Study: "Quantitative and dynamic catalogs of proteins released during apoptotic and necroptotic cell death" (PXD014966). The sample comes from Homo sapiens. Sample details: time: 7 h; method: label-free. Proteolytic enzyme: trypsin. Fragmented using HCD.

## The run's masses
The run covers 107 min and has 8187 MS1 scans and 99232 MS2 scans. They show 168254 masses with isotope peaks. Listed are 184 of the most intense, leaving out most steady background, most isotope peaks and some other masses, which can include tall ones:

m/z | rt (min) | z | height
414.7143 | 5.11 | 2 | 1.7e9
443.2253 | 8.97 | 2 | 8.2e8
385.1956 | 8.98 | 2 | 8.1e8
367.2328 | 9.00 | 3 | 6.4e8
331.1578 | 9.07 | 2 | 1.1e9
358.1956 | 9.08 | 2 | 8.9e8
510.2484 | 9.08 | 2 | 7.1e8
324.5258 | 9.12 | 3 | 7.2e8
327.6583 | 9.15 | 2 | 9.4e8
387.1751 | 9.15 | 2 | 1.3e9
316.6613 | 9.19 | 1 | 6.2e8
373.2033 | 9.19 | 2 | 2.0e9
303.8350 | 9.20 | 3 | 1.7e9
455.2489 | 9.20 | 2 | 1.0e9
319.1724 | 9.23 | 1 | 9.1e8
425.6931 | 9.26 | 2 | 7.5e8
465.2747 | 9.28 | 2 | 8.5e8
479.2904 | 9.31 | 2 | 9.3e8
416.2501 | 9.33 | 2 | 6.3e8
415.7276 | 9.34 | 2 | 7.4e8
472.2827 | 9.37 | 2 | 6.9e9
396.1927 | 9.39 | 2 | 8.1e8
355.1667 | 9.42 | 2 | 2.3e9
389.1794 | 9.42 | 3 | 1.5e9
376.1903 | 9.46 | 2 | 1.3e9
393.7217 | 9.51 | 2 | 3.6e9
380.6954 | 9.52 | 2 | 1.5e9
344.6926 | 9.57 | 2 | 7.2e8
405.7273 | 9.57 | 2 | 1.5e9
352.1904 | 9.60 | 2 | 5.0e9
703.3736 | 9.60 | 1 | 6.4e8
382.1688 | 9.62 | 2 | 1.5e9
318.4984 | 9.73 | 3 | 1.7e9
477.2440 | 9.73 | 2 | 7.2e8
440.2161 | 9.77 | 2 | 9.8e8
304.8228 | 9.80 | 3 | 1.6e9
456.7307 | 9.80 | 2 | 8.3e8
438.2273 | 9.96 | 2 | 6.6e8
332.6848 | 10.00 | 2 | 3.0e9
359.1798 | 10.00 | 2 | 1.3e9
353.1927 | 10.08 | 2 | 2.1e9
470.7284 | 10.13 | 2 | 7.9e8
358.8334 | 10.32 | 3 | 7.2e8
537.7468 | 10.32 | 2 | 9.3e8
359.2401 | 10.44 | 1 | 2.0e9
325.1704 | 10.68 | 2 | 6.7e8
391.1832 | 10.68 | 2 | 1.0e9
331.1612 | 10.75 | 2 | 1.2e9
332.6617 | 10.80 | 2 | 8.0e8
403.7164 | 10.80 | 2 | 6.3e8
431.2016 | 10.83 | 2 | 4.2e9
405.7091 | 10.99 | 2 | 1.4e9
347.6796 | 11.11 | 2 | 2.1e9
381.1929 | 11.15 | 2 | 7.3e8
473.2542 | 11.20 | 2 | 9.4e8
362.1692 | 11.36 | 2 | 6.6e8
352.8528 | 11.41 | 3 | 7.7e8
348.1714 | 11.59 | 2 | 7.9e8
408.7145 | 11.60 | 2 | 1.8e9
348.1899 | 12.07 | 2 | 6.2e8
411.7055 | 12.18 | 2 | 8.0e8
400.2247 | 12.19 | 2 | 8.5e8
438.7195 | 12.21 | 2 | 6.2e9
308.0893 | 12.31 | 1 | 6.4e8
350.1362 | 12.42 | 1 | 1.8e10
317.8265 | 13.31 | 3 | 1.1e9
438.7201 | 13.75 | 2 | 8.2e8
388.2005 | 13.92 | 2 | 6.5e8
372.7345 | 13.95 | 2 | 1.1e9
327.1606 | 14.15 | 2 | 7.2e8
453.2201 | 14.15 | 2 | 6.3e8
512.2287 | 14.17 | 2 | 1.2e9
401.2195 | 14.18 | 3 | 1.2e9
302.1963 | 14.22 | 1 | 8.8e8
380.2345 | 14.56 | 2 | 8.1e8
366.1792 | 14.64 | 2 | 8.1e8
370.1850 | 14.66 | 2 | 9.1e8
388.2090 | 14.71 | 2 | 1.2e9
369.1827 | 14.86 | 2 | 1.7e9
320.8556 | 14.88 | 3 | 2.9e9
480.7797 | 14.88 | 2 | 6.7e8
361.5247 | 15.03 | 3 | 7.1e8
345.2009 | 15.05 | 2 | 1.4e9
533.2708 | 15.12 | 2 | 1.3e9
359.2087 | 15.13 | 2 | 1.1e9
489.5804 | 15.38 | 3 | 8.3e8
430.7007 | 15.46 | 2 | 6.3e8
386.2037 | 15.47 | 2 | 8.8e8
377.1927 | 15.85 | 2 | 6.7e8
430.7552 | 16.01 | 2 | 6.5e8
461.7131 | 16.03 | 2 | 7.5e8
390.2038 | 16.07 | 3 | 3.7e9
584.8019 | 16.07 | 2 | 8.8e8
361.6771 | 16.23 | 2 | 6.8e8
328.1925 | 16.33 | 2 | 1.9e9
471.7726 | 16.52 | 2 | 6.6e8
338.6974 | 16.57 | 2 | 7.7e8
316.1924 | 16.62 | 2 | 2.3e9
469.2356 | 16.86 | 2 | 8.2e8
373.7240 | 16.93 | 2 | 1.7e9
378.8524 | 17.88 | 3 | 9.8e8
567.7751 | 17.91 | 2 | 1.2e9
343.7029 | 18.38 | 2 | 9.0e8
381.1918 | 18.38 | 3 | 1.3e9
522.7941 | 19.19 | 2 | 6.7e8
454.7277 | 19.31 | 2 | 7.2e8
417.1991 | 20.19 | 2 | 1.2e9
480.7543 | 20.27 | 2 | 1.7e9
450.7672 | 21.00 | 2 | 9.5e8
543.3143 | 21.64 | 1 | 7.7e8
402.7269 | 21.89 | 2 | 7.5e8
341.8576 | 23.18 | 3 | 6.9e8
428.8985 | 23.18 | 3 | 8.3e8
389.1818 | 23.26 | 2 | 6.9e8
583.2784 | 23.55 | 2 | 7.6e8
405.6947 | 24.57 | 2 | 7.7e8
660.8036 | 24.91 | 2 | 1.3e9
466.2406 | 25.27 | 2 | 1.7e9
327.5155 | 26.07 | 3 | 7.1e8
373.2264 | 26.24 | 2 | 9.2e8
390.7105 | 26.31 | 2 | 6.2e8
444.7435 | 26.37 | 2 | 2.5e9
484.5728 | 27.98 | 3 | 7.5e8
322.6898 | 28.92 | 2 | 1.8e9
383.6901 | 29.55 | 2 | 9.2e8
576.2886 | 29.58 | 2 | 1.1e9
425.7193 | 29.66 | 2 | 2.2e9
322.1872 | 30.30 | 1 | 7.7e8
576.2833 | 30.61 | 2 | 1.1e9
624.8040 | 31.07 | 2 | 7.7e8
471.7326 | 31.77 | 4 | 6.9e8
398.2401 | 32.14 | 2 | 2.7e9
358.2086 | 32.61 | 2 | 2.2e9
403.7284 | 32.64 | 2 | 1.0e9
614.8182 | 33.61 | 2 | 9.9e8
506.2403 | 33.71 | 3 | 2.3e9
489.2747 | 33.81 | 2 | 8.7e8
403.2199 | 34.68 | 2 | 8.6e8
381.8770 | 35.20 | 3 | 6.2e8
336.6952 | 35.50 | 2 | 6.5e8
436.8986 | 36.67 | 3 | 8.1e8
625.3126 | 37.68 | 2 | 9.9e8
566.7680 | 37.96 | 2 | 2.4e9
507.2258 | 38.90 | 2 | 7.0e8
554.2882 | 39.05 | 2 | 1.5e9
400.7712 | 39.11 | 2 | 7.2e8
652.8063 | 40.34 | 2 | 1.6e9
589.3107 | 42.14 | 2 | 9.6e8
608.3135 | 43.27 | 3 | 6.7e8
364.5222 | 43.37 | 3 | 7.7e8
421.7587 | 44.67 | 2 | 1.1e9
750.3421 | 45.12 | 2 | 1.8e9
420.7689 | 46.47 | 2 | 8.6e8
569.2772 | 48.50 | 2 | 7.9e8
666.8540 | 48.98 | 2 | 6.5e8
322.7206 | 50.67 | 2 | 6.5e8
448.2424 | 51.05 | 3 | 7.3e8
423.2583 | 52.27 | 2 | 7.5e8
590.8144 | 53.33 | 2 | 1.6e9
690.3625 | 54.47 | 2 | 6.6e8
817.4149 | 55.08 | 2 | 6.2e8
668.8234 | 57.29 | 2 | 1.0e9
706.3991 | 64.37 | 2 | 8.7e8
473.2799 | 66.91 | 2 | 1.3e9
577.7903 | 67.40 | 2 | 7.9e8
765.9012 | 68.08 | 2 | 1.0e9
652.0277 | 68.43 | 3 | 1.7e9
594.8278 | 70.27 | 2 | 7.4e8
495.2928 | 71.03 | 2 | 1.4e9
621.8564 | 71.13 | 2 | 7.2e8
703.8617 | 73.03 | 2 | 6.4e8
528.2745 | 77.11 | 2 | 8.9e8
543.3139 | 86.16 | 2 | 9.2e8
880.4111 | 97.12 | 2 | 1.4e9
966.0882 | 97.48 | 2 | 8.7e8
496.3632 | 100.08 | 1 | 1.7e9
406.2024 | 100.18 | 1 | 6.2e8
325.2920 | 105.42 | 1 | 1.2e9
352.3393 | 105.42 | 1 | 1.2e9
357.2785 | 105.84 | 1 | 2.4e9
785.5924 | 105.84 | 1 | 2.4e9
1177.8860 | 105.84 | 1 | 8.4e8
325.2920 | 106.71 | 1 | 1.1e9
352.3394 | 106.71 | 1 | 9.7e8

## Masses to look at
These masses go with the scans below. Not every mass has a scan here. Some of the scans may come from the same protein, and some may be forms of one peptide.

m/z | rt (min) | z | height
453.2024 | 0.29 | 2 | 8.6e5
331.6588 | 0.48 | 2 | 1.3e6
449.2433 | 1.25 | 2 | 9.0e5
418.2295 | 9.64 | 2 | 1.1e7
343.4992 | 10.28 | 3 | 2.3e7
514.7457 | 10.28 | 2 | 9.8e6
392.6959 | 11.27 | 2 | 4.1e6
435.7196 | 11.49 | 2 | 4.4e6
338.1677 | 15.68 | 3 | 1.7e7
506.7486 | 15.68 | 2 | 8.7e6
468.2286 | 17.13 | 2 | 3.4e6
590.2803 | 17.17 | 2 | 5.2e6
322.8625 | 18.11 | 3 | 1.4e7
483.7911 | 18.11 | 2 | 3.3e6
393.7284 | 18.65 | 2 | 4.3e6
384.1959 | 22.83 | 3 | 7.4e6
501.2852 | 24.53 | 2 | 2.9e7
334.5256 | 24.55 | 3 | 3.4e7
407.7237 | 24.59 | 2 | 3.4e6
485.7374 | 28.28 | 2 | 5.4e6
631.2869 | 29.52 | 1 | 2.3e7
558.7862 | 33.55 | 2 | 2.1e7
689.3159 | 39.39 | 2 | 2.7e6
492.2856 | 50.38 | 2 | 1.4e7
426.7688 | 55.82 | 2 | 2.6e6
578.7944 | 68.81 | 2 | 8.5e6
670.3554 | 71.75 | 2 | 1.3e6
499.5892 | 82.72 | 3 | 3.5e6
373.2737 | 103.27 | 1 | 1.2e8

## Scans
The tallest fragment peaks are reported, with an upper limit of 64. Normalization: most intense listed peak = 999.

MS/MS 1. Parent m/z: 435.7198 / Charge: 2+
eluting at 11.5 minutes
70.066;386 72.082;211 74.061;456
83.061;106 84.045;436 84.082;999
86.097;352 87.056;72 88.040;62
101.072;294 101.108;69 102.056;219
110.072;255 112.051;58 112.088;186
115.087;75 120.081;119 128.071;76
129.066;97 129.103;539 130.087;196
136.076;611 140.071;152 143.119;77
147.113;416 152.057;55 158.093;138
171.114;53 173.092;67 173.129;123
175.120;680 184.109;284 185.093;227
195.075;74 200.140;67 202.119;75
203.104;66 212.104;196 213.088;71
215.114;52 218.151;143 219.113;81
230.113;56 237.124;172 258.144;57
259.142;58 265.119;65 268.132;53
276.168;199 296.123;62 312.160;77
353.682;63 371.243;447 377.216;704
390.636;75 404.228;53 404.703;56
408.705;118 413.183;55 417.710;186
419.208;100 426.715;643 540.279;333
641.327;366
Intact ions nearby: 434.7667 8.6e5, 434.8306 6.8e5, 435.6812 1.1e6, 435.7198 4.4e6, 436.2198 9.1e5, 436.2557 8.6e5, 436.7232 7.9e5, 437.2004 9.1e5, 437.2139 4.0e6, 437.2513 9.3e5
Plausible peptides: {"QTTYTTR": "very strong"}
Assigned peaks:
m/z 175.120: y1
m/z 276.168: y2
m/z 377.216: y3
m/z 540.279: y4
m/z 641.327: y5
m/z 230.113: b2
m/z 158.093: y1-17
m/z 259.142: y2-17
m/z 312.160: y5-18^2
m/z 212.104: b2-18
m/z 213.088: b2-17
m/z 101.072: a1
m/z 202.119: a2
m/z 426.715: p-18^2
m/z 74.061: Imm-T
m/z 84.045: Imm-Q-17
m/z 112.088: Imm-R-17
m/z 136.076: Imm-Y

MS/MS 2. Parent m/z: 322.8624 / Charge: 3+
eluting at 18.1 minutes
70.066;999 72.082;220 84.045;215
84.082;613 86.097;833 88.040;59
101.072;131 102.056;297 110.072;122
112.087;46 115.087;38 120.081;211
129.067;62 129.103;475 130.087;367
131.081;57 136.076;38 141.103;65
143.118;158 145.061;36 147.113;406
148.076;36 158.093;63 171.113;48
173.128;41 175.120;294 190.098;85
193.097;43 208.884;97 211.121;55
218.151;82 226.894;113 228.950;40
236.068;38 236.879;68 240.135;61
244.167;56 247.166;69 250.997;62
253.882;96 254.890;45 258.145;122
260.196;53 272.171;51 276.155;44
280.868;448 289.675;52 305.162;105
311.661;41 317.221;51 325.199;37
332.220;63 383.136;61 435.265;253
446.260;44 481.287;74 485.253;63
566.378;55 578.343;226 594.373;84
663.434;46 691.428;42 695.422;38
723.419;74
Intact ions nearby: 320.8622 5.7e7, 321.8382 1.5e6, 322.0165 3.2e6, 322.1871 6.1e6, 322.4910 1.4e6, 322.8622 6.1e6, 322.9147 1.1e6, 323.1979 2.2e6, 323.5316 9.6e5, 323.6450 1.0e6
Plausible peptides: {"PARPVGIEK": "very strong"}
Assigned peaks:
m/z 147.113: y1
m/z 276.155: y2
m/z 446.260: y4
m/z 435.265: y8^2
m/z 325.199: b3
m/z 578.343: b6
m/z 289.675: b6^2
m/z 691.428: b7
m/z 129.103: y1-18
m/z 130.087: y1-17
m/z 258.145: y2-18
m/z 141.103: a2
m/z 663.434: a7
m/z 143.118: int(GI-28)
m/z 171.113: int(GI)
m/z 70.066: Imm-P
m/z 72.082: Imm-V
m/z 84.045: Imm-E-18
m/z 84.082: Imm-K-17
m/z 86.097: Imm-L/I
m/z 102.056: Imm-E
m/z 112.087: Imm-R-17

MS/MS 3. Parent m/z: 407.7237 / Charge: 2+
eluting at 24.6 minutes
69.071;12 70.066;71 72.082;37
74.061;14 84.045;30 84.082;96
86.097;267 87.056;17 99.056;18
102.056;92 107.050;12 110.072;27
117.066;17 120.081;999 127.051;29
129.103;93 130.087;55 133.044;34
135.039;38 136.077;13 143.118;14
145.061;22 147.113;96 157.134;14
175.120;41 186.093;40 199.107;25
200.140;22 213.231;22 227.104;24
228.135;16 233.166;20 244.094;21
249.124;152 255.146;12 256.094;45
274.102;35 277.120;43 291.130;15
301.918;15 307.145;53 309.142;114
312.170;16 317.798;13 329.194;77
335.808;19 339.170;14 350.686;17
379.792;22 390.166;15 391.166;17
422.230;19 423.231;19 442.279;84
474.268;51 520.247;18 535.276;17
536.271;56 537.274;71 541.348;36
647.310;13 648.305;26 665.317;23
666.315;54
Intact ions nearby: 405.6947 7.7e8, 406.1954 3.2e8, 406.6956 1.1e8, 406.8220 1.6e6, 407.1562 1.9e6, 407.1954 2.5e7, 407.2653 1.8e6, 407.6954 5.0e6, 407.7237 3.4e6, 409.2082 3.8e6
Plausible peptides: {"GSEVLGPR": "very strong"}
Assigned peaks:
m/z 175.120: y1
m/z 329.194: y3
m/z 442.279: y4
m/z 541.348: y5
m/z 145.061: b2
m/z 274.102: b3
m/z 255.146: y2-17
m/z 312.170: y3-17
m/z 127.051: b2-18
m/z 256.094: b3-18
m/z 117.066: a2
m/z 70.066: Imm-P
m/z 72.082: Imm-V
m/z 84.045: Imm-E-18
m/z 86.097: Imm-L/I
m/z 102.056: Imm-E

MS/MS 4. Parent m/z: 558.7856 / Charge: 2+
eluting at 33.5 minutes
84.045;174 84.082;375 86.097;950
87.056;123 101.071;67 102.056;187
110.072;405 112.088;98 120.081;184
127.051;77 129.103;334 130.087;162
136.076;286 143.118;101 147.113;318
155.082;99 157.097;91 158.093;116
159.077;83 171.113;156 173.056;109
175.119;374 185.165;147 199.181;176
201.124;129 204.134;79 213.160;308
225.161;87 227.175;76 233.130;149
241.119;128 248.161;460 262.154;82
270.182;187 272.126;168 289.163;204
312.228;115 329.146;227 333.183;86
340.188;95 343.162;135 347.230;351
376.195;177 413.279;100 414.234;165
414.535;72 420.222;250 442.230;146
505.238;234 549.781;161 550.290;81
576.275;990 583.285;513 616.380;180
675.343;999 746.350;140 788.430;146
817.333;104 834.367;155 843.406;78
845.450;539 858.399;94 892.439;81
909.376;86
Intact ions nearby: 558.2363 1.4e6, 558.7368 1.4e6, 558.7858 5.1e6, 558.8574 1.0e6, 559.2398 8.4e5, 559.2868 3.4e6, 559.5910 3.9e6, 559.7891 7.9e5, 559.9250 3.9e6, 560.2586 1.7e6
Plausible peptides: {"GDVGLVAENSR": "very strong"}
Assigned peaks:
m/z 175.119: y1
m/z 262.154: y2
m/z 376.195: y3
m/z 505.238: y4
m/z 576.275: y5
m/z 675.343: y6
m/z 788.430: y7
m/z 845.450: y8
m/z 173.056: b2
m/z 272.126: b3
m/z 329.146: b4
m/z 442.230: b5
m/z 158.093: y1-17
m/z 414.234: a5
m/z 549.781: p-18^2
m/z 270.182: int(VGL)
m/z 84.045: Imm-E-18
m/z 86.097: Imm-L/I
m/z 87.056: Imm-N
m/z 102.056: Imm-E
m/z 112.088: Imm-R-17
Further peaks fit a co-eluting peptide: KFEEEGNPYYSSAR (3+, m/z 559.59): y4 420.222, y5 583.285, y6 746.350, b7 834.367, y7 843.406

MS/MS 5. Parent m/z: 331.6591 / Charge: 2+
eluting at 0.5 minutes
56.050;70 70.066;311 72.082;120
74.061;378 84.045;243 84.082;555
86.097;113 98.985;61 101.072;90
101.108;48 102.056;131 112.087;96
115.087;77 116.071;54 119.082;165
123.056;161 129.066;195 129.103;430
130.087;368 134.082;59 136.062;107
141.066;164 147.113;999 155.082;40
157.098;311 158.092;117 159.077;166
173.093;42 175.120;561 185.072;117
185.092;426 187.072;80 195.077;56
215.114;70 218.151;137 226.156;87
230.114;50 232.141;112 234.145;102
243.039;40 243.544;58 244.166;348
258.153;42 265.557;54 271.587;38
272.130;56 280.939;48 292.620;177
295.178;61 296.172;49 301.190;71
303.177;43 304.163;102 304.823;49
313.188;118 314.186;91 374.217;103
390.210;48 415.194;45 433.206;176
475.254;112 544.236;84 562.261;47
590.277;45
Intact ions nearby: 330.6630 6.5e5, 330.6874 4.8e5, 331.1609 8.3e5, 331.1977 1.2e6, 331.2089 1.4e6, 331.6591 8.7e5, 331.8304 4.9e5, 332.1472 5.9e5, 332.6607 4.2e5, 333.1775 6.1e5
Plausible peptides: {"TAGNDGK": "weak"}
Assigned peaks:
m/z 147.113: y1
m/z 433.206: y4
m/z 173.093: b2
m/z 230.114: b3
m/z 129.103: y1-18
m/z 130.087: y1-17
m/z 415.194: y4-18
m/z 544.236: y6-17
m/z 272.130: y6-18^2
m/z 155.082: b2-18
m/z 74.061: a1
m/z 84.082: Imm-K-17
m/z 101.108: Imm-K

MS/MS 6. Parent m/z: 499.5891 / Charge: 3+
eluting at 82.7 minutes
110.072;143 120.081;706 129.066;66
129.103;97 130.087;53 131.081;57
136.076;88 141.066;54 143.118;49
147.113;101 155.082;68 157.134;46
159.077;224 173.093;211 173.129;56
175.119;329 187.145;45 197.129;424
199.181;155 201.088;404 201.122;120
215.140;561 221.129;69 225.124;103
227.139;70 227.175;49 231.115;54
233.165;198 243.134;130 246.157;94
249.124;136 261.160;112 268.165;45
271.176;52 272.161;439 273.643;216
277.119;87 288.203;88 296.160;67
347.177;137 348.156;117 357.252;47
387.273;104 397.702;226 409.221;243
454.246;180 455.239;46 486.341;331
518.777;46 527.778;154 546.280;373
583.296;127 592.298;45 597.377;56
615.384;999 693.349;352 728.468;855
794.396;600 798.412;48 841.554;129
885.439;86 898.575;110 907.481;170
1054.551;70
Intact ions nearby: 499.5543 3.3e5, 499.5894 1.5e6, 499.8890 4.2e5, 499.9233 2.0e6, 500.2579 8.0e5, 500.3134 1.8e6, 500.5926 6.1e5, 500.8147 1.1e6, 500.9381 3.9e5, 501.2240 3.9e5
Plausible peptides: {"ELAEFLTFHYAR": "very strong"}
Assigned peaks:
m/z 175.119: y1
m/z 246.157: y2
m/z 409.221: y3
m/z 546.280: y4
m/z 273.643: y4^2
m/z 693.349: y5
m/z 347.177: y5^2
m/z 794.396: y6
m/z 397.702: y6^2
m/z 907.481: y7
m/z 454.246: y7^2
m/z 1054.551: y8
m/z 527.778: y8^2
m/z 592.298: y9^2
m/z 243.134: b2
m/z 518.777: y8-18^2
m/z 583.296: y9-18^2
m/z 225.124: b2-18
m/z 296.160: b3-18
m/z 215.140: a2
m/z 173.093: int(AE-28)
m/z 201.088: int(AE)
m/z 221.129: int(TF-28)
m/z 231.115: int(TF-18)
m/z 233.165: int(FL-28)
m/z 249.124: int(TF)
m/z 261.160: int(FL)
m/z 277.119: int(EF)
m/z 348.156: int(AEF)
m/z 110.072: Imm-H
m/z 120.081: Imm-F
m/z 136.076: Imm-Y
Further peaks fit a co-eluting peptide: TGLIEVVLR (2+, m/z 500.31): b2 159.077, b3 272.161, y2 288.203, y3 387.273, y4 486.341, y5 615.384, y6 728.468, y7 841.554, y8 898.575

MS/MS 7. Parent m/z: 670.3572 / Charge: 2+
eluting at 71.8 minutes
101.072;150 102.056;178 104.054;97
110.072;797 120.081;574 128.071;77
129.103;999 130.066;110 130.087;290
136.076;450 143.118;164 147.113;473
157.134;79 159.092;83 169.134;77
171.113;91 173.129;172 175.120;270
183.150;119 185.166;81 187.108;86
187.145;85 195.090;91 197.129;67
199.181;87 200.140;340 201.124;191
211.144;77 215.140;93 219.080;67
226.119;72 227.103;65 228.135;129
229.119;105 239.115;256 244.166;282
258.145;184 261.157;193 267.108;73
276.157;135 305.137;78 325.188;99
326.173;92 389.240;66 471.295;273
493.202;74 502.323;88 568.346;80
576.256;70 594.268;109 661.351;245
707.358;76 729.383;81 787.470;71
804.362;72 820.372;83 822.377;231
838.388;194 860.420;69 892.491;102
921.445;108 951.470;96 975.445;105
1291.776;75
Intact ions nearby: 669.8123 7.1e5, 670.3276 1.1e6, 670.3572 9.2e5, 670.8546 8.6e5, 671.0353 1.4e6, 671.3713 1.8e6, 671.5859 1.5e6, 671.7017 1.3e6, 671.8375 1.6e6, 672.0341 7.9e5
Plausible peptides: {"HTQWGIDILEK": "very strong"}
Assigned peaks:
m/z 147.113: y1
m/z 276.157: y2
m/z 389.240: y3
m/z 502.323: y4
m/z 787.470: y7
m/z 239.115: b2
m/z 838.388: b7
m/z 951.470: b8
m/z 129.103: y1-18
m/z 130.087: y1-17
m/z 258.145: y2-18
m/z 820.372: b7-18
m/z 661.351: p-18^2
m/z 101.072: Imm-Q
m/z 102.056: Imm-E
m/z 110.072: Imm-H
m/z 159.092: Imm-W

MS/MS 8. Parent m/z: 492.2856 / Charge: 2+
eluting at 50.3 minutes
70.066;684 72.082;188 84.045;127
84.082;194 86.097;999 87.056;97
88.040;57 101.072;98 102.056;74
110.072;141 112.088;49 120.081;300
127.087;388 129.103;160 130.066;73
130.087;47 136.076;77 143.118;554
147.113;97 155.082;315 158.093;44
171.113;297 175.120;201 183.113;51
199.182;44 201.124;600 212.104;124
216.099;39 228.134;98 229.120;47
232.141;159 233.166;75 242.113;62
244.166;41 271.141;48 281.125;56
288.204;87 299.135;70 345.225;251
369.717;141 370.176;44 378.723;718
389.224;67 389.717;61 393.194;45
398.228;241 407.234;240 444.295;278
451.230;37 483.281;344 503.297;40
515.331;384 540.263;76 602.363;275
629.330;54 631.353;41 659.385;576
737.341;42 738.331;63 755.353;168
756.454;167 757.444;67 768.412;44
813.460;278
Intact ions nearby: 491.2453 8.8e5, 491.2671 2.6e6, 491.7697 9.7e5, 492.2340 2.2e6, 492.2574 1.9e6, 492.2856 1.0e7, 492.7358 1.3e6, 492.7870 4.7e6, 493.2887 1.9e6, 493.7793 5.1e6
Plausible peptides: {"GLGPGSAVLGR": "very strong"}
Assigned peaks:
m/z 175.120: y1
m/z 232.141: y2
m/z 345.225: y3
m/z 444.295: y4
m/z 515.331: y5
m/z 602.363: y6
m/z 659.385: y7
m/z 378.723: y8^2
m/z 813.460: y9
m/z 407.234: y9^2
m/z 171.113: b2
m/z 228.134: b3
m/z 158.093: y1-17
m/z 369.717: y8-18^2
m/z 398.228: y9-18^2
m/z 451.230: b6-18
m/z 143.118: a2
m/z 483.281: p-18^2
m/z 127.087: int(GP-28)
m/z 155.082: int(GP)
m/z 212.104: int(GPG)
m/z 216.099: int(GSA)
m/z 242.113: int(PGS)
m/z 299.135: int(GPGS)
m/z 70.066: Imm-P
m/z 72.082: Imm-V
m/z 86.097: Imm-L/I
m/z 112.088: Imm-R-17

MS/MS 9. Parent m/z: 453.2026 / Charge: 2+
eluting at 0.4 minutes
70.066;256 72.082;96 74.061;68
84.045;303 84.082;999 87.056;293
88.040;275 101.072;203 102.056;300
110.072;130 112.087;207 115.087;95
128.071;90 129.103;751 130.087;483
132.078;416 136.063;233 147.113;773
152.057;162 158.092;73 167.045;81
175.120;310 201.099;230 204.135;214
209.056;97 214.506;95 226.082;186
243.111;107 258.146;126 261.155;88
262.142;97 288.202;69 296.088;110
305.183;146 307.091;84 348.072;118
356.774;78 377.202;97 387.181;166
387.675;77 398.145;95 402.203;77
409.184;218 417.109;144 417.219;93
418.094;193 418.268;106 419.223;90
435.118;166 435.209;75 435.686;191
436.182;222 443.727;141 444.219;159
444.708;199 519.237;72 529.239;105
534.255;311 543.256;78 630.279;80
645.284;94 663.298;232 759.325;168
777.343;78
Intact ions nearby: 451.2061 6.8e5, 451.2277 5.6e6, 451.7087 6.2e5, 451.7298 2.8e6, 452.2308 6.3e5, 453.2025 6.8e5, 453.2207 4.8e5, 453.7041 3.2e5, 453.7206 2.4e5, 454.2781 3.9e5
Plausible peptides: {"NQEDNTGK": "very strong"}
Assigned peaks:
m/z 147.113: y1
m/z 204.135: y2
m/z 305.183: y3
m/z 419.223: y4
m/z 534.255: y5
m/z 663.298: y6
m/z 243.111: b2
m/z 129.103: y1-18
m/z 130.087: y1-17
m/z 402.203: y4-17
m/z 645.284: y6-18
m/z 387.181: y7-18^2
m/z 226.082: b2-17
m/z 87.056: a1
m/z 74.061: Imm-T
m/z 84.045: Imm-E-18
m/z 84.082: Imm-K-17
m/z 88.040: Imm-D
m/z 101.072: Imm-Q
m/z 102.056: Imm-E

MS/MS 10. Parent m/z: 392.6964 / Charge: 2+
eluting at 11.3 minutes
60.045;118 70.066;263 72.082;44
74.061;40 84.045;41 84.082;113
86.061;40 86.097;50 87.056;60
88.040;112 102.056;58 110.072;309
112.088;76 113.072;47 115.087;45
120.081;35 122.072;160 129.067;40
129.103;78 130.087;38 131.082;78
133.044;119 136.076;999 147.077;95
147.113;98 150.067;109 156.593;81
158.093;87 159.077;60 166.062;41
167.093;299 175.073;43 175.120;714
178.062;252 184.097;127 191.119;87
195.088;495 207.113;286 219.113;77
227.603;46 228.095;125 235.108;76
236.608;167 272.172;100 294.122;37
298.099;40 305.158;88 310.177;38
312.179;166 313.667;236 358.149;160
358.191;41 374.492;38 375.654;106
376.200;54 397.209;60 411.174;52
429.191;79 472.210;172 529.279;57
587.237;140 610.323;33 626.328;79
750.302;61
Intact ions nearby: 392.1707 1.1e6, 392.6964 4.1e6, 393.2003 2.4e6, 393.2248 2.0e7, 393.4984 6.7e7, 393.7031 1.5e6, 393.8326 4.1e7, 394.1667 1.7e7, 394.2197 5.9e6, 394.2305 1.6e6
Plausible peptides: {"SSNVSYK": "very strong"}
Assigned peaks:
m/z 147.113: y1
m/z 310.177: y2
m/z 397.209: y3
m/z 610.323: y5
m/z 175.073: b2
m/z 129.103: y1-18
m/z 130.087: y1-17
m/z 60.045: a1
m/z 147.077: a2
m/z 72.082: Imm-V
m/z 84.082: Imm-K-17
m/z 87.056: Imm-N
m/z 136.076: Imm-Y

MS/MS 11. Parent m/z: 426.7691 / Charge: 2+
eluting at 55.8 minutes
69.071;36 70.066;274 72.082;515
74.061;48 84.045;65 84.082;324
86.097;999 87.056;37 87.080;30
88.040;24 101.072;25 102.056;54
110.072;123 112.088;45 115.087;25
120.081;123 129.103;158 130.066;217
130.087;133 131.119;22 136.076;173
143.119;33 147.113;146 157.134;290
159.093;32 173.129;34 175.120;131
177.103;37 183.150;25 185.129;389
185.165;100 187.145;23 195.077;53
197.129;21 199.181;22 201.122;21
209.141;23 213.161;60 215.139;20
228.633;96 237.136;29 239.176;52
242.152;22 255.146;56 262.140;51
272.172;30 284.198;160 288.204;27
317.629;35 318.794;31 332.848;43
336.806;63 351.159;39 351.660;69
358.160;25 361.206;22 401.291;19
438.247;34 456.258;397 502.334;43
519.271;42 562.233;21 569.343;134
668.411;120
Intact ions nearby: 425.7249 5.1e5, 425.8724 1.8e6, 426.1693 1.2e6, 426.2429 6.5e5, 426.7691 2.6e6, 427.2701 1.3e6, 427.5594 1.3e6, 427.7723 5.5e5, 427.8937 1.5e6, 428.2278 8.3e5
Plausible peptides: {"ALVLPSPR": "strong"}
Assigned peaks:
m/z 175.120: y1
m/z 272.172: y2
m/z 456.258: y4
m/z 228.633: y4^2
m/z 569.343: y5
m/z 668.411: y6
m/z 185.129: b2
m/z 284.198: b3
m/z 255.146: y2-17
m/z 438.247: y4-18
m/z 157.134: a2
m/z 185.165: int(LV-28)
m/z 213.161: int(LV)
m/z 70.066: Imm-P
m/z 72.082: Imm-V
m/z 86.097: Imm-L/I
m/z 112.088: Imm-R-17

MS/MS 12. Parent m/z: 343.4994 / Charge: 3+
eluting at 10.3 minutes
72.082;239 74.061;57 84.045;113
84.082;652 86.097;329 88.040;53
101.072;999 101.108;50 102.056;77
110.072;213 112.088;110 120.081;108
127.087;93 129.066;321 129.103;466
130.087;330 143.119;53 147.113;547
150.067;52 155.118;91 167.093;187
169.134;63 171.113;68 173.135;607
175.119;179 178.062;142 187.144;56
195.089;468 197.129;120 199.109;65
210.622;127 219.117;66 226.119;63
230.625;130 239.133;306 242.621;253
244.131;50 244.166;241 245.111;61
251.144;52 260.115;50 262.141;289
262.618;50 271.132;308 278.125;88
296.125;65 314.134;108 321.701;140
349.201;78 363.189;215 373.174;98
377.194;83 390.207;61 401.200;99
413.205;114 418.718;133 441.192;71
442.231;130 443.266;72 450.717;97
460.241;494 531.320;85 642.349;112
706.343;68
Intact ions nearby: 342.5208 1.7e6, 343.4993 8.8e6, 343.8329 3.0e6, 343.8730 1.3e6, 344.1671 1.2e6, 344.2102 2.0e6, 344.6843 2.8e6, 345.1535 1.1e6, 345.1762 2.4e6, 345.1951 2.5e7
Plausible peptides: {"GAGHM[Oxidation]VPTDK": "very strong"}
Assigned peaks:
m/z 147.113: y1
m/z 74.061: y1^2
m/z 262.141: y2
m/z 363.189: y3
m/z 460.241: y4
m/z 230.625: y4^2
m/z 706.343: y6
m/z 450.717: y8^2
m/z 129.066: b2
m/z 129.103: y1-18
m/z 130.087: y1-17
m/z 244.131: y2-18
m/z 245.111: y2-17
m/z 442.231: y4-18
m/z 642.349: y6-64
m/z 413.205: y7-18^2
m/z 418.718: y8-64^2
m/z 101.072: a2
m/z 296.125: int(PTD-18)
m/z 314.134: int(PTD)
m/z 441.192: int(GHM[Oxidation]V)
m/z 72.082: Imm-V
m/z 84.082: Imm-K-17
m/z 88.040: Imm-D
m/z 101.108: Imm-K
m/z 110.072: Imm-H

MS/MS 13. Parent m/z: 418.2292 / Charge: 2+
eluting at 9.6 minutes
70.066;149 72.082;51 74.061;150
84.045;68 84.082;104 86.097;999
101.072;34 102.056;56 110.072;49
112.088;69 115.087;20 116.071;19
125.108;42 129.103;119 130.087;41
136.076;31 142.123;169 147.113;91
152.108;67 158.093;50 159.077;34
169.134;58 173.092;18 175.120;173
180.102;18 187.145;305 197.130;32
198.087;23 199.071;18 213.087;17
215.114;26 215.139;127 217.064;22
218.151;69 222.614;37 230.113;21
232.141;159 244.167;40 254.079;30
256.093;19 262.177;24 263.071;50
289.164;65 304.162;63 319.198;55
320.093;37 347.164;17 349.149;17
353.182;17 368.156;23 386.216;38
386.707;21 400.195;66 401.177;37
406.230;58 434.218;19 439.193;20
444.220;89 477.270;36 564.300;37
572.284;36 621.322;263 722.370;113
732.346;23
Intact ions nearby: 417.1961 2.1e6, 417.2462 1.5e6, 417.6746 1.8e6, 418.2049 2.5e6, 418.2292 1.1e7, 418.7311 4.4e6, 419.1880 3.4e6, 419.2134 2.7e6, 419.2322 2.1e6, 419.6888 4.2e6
Plausible peptides: {"LTGSASTAK": "very strong"}
Assigned peaks:
m/z 147.113: y1
m/z 218.151: y2
m/z 319.198: y3
m/z 406.230: y4
m/z 477.270: y5
m/z 564.300: y6
m/z 621.322: y7
m/z 722.370: y8
m/z 215.139: b2
m/z 129.103: y1-18
m/z 130.087: y1-17
m/z 197.130: b2-18
m/z 187.145: a2
m/z 244.167: a3
m/z 159.077: int(TG)
m/z 173.092: int(TA)
m/z 74.061: Imm-T
m/z 84.082: Imm-K-17
m/z 86.097: Imm-L/I

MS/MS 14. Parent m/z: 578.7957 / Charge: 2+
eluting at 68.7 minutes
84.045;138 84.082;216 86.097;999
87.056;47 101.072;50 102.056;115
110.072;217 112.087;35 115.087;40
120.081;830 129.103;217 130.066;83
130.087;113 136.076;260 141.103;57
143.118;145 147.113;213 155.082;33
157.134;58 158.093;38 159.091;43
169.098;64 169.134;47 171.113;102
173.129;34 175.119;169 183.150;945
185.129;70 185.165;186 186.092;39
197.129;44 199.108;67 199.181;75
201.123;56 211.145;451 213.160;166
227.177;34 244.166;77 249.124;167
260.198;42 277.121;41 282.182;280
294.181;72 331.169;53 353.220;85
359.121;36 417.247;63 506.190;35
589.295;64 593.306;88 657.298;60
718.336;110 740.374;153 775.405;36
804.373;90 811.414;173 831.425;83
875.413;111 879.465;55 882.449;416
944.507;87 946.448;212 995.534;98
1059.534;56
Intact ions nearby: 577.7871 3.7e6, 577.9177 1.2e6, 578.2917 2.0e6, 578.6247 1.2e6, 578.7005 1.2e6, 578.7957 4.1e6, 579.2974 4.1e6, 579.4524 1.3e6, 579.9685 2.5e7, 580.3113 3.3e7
Plausible peptides: {"PLAAFTM[Oxidation]FSR": "very strong"}
Assigned peaks:
m/z 175.119: y1
m/z 657.298: y5
m/z 804.373: y6
m/z 875.413: y7
m/z 946.448: y8
m/z 1059.534: y9
m/z 211.145: b2
m/z 282.182: b3
m/z 353.220: b4
m/z 158.093: y1-17
m/z 593.306: y5-64
m/z 740.374: y6-64
m/z 811.414: y7-64
m/z 882.449: y8-64
m/z 995.534: y9-64
m/z 183.150: a2
m/z 157.134: int(LA-28)
m/z 185.129: int(LA)
m/z 249.124: int(FT)
m/z 86.097: Imm-L/I
m/z 112.087: Imm-R-17
m/z 120.081: Imm-F

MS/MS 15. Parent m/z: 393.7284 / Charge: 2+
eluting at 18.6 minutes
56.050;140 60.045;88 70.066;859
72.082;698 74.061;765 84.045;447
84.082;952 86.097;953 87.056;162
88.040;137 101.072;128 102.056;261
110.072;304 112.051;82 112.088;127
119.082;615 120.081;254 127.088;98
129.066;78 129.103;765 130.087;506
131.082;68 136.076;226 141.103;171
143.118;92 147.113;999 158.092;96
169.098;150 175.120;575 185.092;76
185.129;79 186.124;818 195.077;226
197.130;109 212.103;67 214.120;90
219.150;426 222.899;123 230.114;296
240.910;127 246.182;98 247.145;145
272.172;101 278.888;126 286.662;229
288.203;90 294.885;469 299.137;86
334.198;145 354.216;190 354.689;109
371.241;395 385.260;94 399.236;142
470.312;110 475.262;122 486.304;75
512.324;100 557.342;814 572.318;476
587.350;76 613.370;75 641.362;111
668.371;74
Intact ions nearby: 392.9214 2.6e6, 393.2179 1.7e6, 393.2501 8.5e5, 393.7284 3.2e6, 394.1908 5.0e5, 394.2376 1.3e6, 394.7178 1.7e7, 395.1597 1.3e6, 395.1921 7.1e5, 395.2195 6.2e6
Plausible peptides: {"TQSVPVR": "very strong"}
Assigned peaks:
m/z 175.120: y1
m/z 371.241: y3
m/z 470.312: y4
m/z 557.342: y5
m/z 230.114: b2
m/z 158.092: y1-17
m/z 354.216: y3-17
m/z 668.371: y6-17
m/z 334.198: y6-18^2
m/z 212.103: b2-18
m/z 299.137: b3-18
m/z 74.061: a1
m/z 60.045: Imm-S
m/z 70.066: Imm-P
m/z 72.082: Imm-V
m/z 84.045: Imm-Q-17
m/z 101.072: Imm-Q
m/z 112.088: Imm-R-17

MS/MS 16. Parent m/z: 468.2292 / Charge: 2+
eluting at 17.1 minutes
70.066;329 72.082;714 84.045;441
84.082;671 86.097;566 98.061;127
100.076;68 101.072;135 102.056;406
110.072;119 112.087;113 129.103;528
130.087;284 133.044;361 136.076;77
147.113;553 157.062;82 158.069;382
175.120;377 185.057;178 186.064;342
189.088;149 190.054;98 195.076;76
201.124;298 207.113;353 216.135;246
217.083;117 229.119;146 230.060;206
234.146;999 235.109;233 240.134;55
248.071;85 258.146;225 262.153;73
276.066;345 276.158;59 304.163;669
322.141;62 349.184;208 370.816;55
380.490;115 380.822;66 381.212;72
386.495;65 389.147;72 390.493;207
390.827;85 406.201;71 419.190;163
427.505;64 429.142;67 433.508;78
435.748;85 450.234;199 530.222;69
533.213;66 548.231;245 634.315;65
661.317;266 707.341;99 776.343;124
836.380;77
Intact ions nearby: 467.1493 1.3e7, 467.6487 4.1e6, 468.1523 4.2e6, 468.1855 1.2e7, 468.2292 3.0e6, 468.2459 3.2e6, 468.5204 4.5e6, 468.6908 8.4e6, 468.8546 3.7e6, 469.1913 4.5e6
Plausible peptides: {"VEESC[Carbamidomethyl]AIK": "moderate"}
Assigned peaks:
m/z 147.113: y1
m/z 707.341: y6
m/z 836.380: y7
m/z 229.119: b2
m/z 129.103: y1-18
m/z 130.087: y1-17
m/z 201.124: a2
m/z 72.082: Imm-V
m/z 84.045: Imm-E-18
m/z 84.082: Imm-K-17
m/z 86.097: Imm-L/I
m/z 102.056: Imm-E
m/z 133.044: Imm-C(cam)
Further peaks fit a co-eluting peptide: C[Carbamidomethyl]DLEDER (2+, m/z 468.69): y1 175.120, b2 276.066, y2 304.163, b3 389.147, y3 419.190, y4 548.231, y5 661.317, y6 776.343

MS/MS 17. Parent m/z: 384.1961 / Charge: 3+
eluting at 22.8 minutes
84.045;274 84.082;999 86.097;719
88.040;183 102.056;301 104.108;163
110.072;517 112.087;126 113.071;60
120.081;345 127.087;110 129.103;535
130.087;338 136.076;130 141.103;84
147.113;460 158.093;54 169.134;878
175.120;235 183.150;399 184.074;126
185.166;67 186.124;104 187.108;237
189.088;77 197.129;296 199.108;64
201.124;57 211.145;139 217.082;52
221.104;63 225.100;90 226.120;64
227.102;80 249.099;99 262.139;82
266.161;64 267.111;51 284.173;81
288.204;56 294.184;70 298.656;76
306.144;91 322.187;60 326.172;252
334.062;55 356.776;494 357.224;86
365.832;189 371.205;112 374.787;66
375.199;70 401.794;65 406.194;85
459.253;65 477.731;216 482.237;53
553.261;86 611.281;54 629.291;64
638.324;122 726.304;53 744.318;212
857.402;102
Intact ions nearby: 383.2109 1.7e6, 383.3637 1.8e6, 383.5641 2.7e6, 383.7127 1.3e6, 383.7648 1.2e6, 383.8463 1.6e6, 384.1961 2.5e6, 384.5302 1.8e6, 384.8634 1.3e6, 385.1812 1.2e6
Plausible peptides: {"PVPLDEESHK": "very strong"}
Assigned peaks:
m/z 147.113: y1
m/z 284.173: y2
m/z 371.205: y3
m/z 629.291: y5
m/z 744.318: y6
m/z 857.402: y7
m/z 477.731: y8^2
m/z 197.129: b2
m/z 294.184: b3
m/z 129.103: y1-18
m/z 130.087: y1-17
m/z 266.161: y2-18
m/z 482.237: y4-18
m/z 611.281: y5-18
m/z 306.144: y5-18^2
m/z 726.304: y6-18
m/z 169.134: a2
m/z 326.172: int(PLD)
m/z 84.045: Imm-E-18
m/z 84.082: Imm-K-17
m/z 86.097: Imm-L/I
m/z 88.040: Imm-D
m/z 102.056: Imm-E
m/z 110.072: Imm-H

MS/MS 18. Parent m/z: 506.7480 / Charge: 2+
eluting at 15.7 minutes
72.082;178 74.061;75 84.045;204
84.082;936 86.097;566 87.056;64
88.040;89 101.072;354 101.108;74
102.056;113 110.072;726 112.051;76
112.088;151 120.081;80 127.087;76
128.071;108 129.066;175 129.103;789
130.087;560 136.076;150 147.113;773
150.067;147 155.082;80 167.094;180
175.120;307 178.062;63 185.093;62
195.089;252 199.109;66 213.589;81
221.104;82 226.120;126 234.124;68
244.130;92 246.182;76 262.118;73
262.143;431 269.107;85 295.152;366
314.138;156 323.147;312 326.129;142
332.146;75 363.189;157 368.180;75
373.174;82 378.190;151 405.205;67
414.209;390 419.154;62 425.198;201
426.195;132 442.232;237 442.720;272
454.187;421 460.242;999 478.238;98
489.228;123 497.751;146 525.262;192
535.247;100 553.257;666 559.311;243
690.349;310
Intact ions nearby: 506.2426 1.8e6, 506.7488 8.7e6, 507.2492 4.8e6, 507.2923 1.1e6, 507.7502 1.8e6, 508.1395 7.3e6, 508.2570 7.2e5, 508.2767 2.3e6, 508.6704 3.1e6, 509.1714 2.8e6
Against scan 12, the neutral mass is about 15.99 Da lighter. Shared peaks include scan 12's b2, y1, y2, y3 and y4. Shifted by that mass, divided by the ion's charge: scan 12's y6 to 690.349, y8^2 to 442.720.
Plausible peptides: {"GAGHMVPTDK": "very strong"}
Assigned peaks:
m/z 147.113: y1
m/z 262.143: y2
m/z 363.189: y3
m/z 460.242: y4
m/z 559.311: y5
m/z 690.349: y6
m/z 414.209: y7^2
m/z 442.720: y8^2
m/z 478.238: y9^2
m/z 129.066: b2
m/z 323.147: b4
m/z 454.187: b5
m/z 553.257: b6
m/z 129.103: y1-18
m/z 130.087: y1-17
m/z 244.130: y2-18
m/z 442.232: y4-18
m/z 405.205: y7-18^2
m/z 535.247: b6-18
m/z 101.072: a2
m/z 295.152: a4
m/z 426.195: a5
m/z 525.262: a6
m/z 167.094: int(GH-28)
m/z 195.089: int(GH)
m/z 199.109: int(PT)
m/z 269.107: int(HM)
m/z 314.138: int(PTD)
m/z 326.129: int(GHM)
m/z 425.198: int(GHMV)
m/z 72.082: Imm-V
m/z 74.061: Imm-T
m/z 84.082: Imm-K-17
m/z 88.040: Imm-D
m/z 101.108: Imm-K
m/z 110.072: Imm-H

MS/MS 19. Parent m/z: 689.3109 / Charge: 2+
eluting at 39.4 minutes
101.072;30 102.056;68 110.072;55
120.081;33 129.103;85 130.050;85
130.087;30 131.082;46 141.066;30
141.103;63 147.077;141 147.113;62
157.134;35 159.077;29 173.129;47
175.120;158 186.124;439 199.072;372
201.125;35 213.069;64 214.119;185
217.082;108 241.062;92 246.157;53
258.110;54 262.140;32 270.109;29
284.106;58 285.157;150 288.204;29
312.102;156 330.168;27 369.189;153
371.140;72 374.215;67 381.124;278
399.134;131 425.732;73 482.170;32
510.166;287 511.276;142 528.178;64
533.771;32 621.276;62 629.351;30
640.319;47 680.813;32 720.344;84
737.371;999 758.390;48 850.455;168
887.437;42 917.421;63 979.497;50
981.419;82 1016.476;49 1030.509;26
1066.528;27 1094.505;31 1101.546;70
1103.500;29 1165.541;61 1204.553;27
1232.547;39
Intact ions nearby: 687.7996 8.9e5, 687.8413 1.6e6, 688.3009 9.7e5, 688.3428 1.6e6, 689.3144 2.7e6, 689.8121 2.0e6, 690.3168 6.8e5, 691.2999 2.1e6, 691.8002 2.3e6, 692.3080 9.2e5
Plausible peptides: {"C[Pyro-carbamidomethyl]PASELPEHQAR": "weak"}
Assigned peaks:
m/z 175.120: y1
m/z 246.157: y2
m/z 374.215: y3
m/z 511.276: y4
m/z 640.319: y5
m/z 737.371: y6
m/z 369.189: y6^2
m/z 850.455: y7
m/z 425.732: y7^2
m/z 979.497: y8
m/z 1066.528: y9
m/z 533.771: y9^2
m/z 241.062: b2
m/z 312.102: b3
m/z 399.134: b4
m/z 528.178: b5
m/z 720.344: y6-17
m/z 381.124: b4-18
m/z 510.166: b5-18
m/z 213.069: a2
m/z 284.106: a3
m/z 371.140: a4
m/z 131.082: int(AS-28)
m/z 141.066: int(AS-18)
m/z 159.077: int(AS)
m/z 199.072: int(SE-18)
m/z 217.082: int(SE)
m/z 330.168: int(SEL)
m/z 101.072: Imm-Q
m/z 102.056: Imm-E
m/z 110.072: Imm-H

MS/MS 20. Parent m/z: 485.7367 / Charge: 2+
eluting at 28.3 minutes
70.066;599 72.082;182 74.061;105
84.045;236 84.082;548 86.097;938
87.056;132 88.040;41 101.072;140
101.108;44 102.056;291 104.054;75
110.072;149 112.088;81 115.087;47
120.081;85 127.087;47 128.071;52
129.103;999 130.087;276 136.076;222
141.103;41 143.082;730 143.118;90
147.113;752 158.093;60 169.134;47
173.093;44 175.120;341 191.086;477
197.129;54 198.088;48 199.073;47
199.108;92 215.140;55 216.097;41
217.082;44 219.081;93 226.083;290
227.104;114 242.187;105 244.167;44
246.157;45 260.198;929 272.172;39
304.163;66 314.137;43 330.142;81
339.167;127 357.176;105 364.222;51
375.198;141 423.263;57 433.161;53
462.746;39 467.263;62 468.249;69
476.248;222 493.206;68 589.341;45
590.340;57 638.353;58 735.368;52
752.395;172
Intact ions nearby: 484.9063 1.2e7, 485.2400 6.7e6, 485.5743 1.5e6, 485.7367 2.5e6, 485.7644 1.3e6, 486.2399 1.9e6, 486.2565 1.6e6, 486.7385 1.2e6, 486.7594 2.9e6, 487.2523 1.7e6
Plausible peptides: {"SMNSQYLK": "very strong"}
Assigned peaks:
m/z 147.113: y1
m/z 260.198: y2
m/z 423.263: y3
m/z 638.353: y5
m/z 752.395: y6
m/z 219.081: b2
m/z 129.103: y1-18
m/z 130.087: y1-17
m/z 242.187: y2-18
m/z 735.368: y6-17
m/z 191.086: a2
m/z 330.142: int(NSQ)
m/z 493.206: int(NSQY)
m/z 84.045: Imm-Q-17
m/z 84.082: Imm-K-17
m/z 86.097: Imm-L/I
m/z 87.056: Imm-N
m/z 101.072: Imm-Q
m/z 101.108: Imm-K
m/z 104.054: Imm-M
m/z 136.076: Imm-Y

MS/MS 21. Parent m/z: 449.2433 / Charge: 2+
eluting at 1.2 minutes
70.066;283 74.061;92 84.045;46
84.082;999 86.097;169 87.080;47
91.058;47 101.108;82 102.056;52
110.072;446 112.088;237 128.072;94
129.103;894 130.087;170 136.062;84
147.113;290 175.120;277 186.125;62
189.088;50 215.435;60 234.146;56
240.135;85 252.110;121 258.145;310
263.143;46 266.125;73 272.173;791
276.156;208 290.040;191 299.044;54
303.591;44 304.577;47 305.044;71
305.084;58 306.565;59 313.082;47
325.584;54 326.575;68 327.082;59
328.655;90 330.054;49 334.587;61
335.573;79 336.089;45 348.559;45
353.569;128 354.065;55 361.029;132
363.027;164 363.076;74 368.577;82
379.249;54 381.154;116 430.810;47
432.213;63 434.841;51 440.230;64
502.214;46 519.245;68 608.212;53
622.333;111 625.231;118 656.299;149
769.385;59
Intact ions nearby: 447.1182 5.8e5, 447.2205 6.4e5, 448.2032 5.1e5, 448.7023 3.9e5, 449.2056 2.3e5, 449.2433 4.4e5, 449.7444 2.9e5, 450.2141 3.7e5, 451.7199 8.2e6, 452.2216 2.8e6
Plausible peptides: {"KLHQDEK": "very strong"}
Assigned peaks:
m/z 147.113: y1
m/z 276.156: y2
m/z 519.245: y4
m/z 656.299: y5
m/z 328.655: y5^2
m/z 769.385: y6
m/z 379.249: b3
m/z 622.333: b5
m/z 129.103: y1-18
m/z 130.087: y1-17
m/z 258.145: y2-18
m/z 502.214: y4-17
m/z 101.108: a1
m/z 381.154: int(HQD)
m/z 84.045: Imm-E-18
m/z 84.082: Imm-K-17
m/z 86.097: Imm-L/I
m/z 102.056: Imm-E
m/z 110.072: Imm-H

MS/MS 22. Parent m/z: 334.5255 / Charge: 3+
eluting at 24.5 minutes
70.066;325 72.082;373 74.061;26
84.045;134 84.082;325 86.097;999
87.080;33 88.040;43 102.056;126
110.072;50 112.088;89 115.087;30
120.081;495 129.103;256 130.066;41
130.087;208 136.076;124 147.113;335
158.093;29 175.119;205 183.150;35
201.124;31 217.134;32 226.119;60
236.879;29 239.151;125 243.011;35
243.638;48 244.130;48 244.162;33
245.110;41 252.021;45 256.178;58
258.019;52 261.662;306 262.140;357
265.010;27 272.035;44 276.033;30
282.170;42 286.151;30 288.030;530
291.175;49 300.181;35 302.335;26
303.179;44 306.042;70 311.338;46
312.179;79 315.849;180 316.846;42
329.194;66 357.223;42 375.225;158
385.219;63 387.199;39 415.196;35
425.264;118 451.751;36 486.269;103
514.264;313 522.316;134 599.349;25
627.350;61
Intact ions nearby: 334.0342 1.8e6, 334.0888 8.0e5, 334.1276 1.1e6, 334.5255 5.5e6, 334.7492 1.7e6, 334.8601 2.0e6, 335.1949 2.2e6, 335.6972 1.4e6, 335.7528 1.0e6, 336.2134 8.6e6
Plausible peptides: {"VREELIDK": "very strong"}
Assigned peaks:
m/z 147.113: y1
m/z 74.061: y1^2
m/z 262.140: y2
m/z 375.225: y3
m/z 451.751: y7^2
m/z 256.178: b2
m/z 385.219: b3
m/z 514.264: b4
m/z 627.350: b5
m/z 129.103: y1-18
m/z 130.087: y1-17
m/z 244.130: y2-18
m/z 245.110: y2-17
m/z 599.349: y5-18
m/z 239.151: b2-17
m/z 357.223: a3
m/z 486.269: a4
m/z 286.151: int(RE)
m/z 415.196: int(REE)
m/z 72.082: Imm-V
m/z 84.045: Imm-E-18
m/z 84.082: Imm-K-17
m/z 86.097: Imm-L/I
m/z 88.040: Imm-D
m/z 102.056: Imm-E
m/z 112.088: Imm-R-17

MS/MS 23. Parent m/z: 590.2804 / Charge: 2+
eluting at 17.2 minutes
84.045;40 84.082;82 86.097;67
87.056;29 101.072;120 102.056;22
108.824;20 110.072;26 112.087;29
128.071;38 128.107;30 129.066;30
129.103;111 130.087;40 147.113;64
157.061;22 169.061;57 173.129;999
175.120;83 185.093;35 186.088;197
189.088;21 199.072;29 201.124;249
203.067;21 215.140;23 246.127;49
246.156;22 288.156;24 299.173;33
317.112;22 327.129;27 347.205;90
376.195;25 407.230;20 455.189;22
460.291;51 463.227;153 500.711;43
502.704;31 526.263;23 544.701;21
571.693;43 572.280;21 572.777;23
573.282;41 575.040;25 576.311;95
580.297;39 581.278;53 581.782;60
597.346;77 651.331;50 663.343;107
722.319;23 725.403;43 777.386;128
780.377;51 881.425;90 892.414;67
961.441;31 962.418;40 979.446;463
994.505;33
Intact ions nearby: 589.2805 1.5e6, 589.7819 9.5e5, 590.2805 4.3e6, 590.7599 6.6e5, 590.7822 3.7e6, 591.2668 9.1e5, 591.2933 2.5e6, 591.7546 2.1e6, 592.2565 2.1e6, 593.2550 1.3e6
Plausible peptides: {"TVSDNSLSNSR": "strong"}
Assigned peaks:
m/z 175.120: y1
m/z 376.195: y3
m/z 463.227: y4
m/z 576.311: y5
m/z 663.343: y6
m/z 777.386: y7
m/z 892.414: y8
m/z 979.446: y9
m/z 201.124: b2
m/z 288.156: b3
m/z 961.441: y9-18
m/z 962.418: y9-17
m/z 173.129: a2
m/z 581.278: p-18^2
m/z 203.067: int(SD)
m/z 317.112: int(SDN)
m/z 86.097: Imm-L/I
m/z 87.056: Imm-N
m/z 112.087: Imm-R-17
m/z 581.782: p-18^2 13C

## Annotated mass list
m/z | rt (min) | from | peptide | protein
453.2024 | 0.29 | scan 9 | NQEDNTGK | LIG1
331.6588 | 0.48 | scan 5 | TAGNDGK (only a guess) | IGF2R, if the peptide is right
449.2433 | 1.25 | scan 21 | KLHQDEK | SEPTIN6
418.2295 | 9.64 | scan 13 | LTGSASTAK | LIG1
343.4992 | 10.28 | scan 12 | GAGHM[Oxidation]VPTDK | CTSA
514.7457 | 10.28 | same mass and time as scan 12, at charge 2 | GAGHM[Oxidation]VPTDK | CTSA
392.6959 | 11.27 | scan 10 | SSNVSYK | IGF2R
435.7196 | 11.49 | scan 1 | QTTYTTR | IGF2R
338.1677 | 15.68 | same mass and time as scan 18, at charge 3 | GAGHMVPTDK | CTSA
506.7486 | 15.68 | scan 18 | GAGHMVPTDK | CTSA
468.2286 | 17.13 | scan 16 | VEESC[Carbamidomethyl]AIK (uncertain) | ZCCHC8, if the peptide is right
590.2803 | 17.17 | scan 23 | TVSDNSLSNSR | FNBP1
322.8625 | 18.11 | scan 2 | PARPVGIEK | IGF2R
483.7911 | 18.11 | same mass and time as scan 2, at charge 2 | PARPVGIEK | IGF2R
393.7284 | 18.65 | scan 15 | TQSVPVR | RASAL3
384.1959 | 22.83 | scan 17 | PVPLDEESHK | PLRG1
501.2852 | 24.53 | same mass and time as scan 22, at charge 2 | VREELIDK | IARS1
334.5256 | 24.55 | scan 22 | VREELIDK | IARS1
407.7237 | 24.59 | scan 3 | GSEVLGPR | RASAL3
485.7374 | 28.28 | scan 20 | SMNSQYLK | CTSA
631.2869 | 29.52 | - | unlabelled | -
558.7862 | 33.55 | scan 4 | GDVGLVAENSR | LIG1
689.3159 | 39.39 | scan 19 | C[Pyro-carbamidomethyl]PASELPEHQAR (only a guess) | RASAL3, if the peptide is right
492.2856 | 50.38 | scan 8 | GLGPGSAVLGR | RASAL3
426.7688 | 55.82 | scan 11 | ALVLPSPR | LIG1
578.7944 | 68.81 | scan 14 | PLAAFTM[Oxidation]FSR | CTSA
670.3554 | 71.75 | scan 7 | HTQWGIDILEK | FNBP1
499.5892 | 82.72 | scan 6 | ELAEFLTFHYAR | RASAL3
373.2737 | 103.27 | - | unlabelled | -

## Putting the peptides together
- Scans 1, 2 and 10: 3 peptides of Cation-independent mannose-6-phosphate receptor (IGF2R, P11717). These scans cover residues 882-888, 1001-1009 and 2346-2352 of its 2491 residues. Scan 5 may belong here too.
- Scans 3, 6, 8 and 15: 4 peptides of RAS protein activator like-3 (RASAL3, Q86YV0). These scans cover residues 372-382, 434-445, 595-602 and 817-823 of its 1011 residues. Scan 19 may belong here too.
- Scans 4, 9, 11 and 13: 4 peptides of DNA ligase 1 (LIG1, P18858). These scans cover residues 377-387, 414-422, 590-597 and 814-821 of its 919 residues.
- Scans 7 and 23: 2 peptides of Formin-binding protein 1 (FNBP1, Q96RU3). These scans cover residues 17-27 and 294-304 of its 617 residues.
- Scans 12, 14, 18 and 20: 3 peptides of Lysosomal protective protein (CTSA, P10619). These scans cover residues 376-383 and 454-473 of its 480 residues.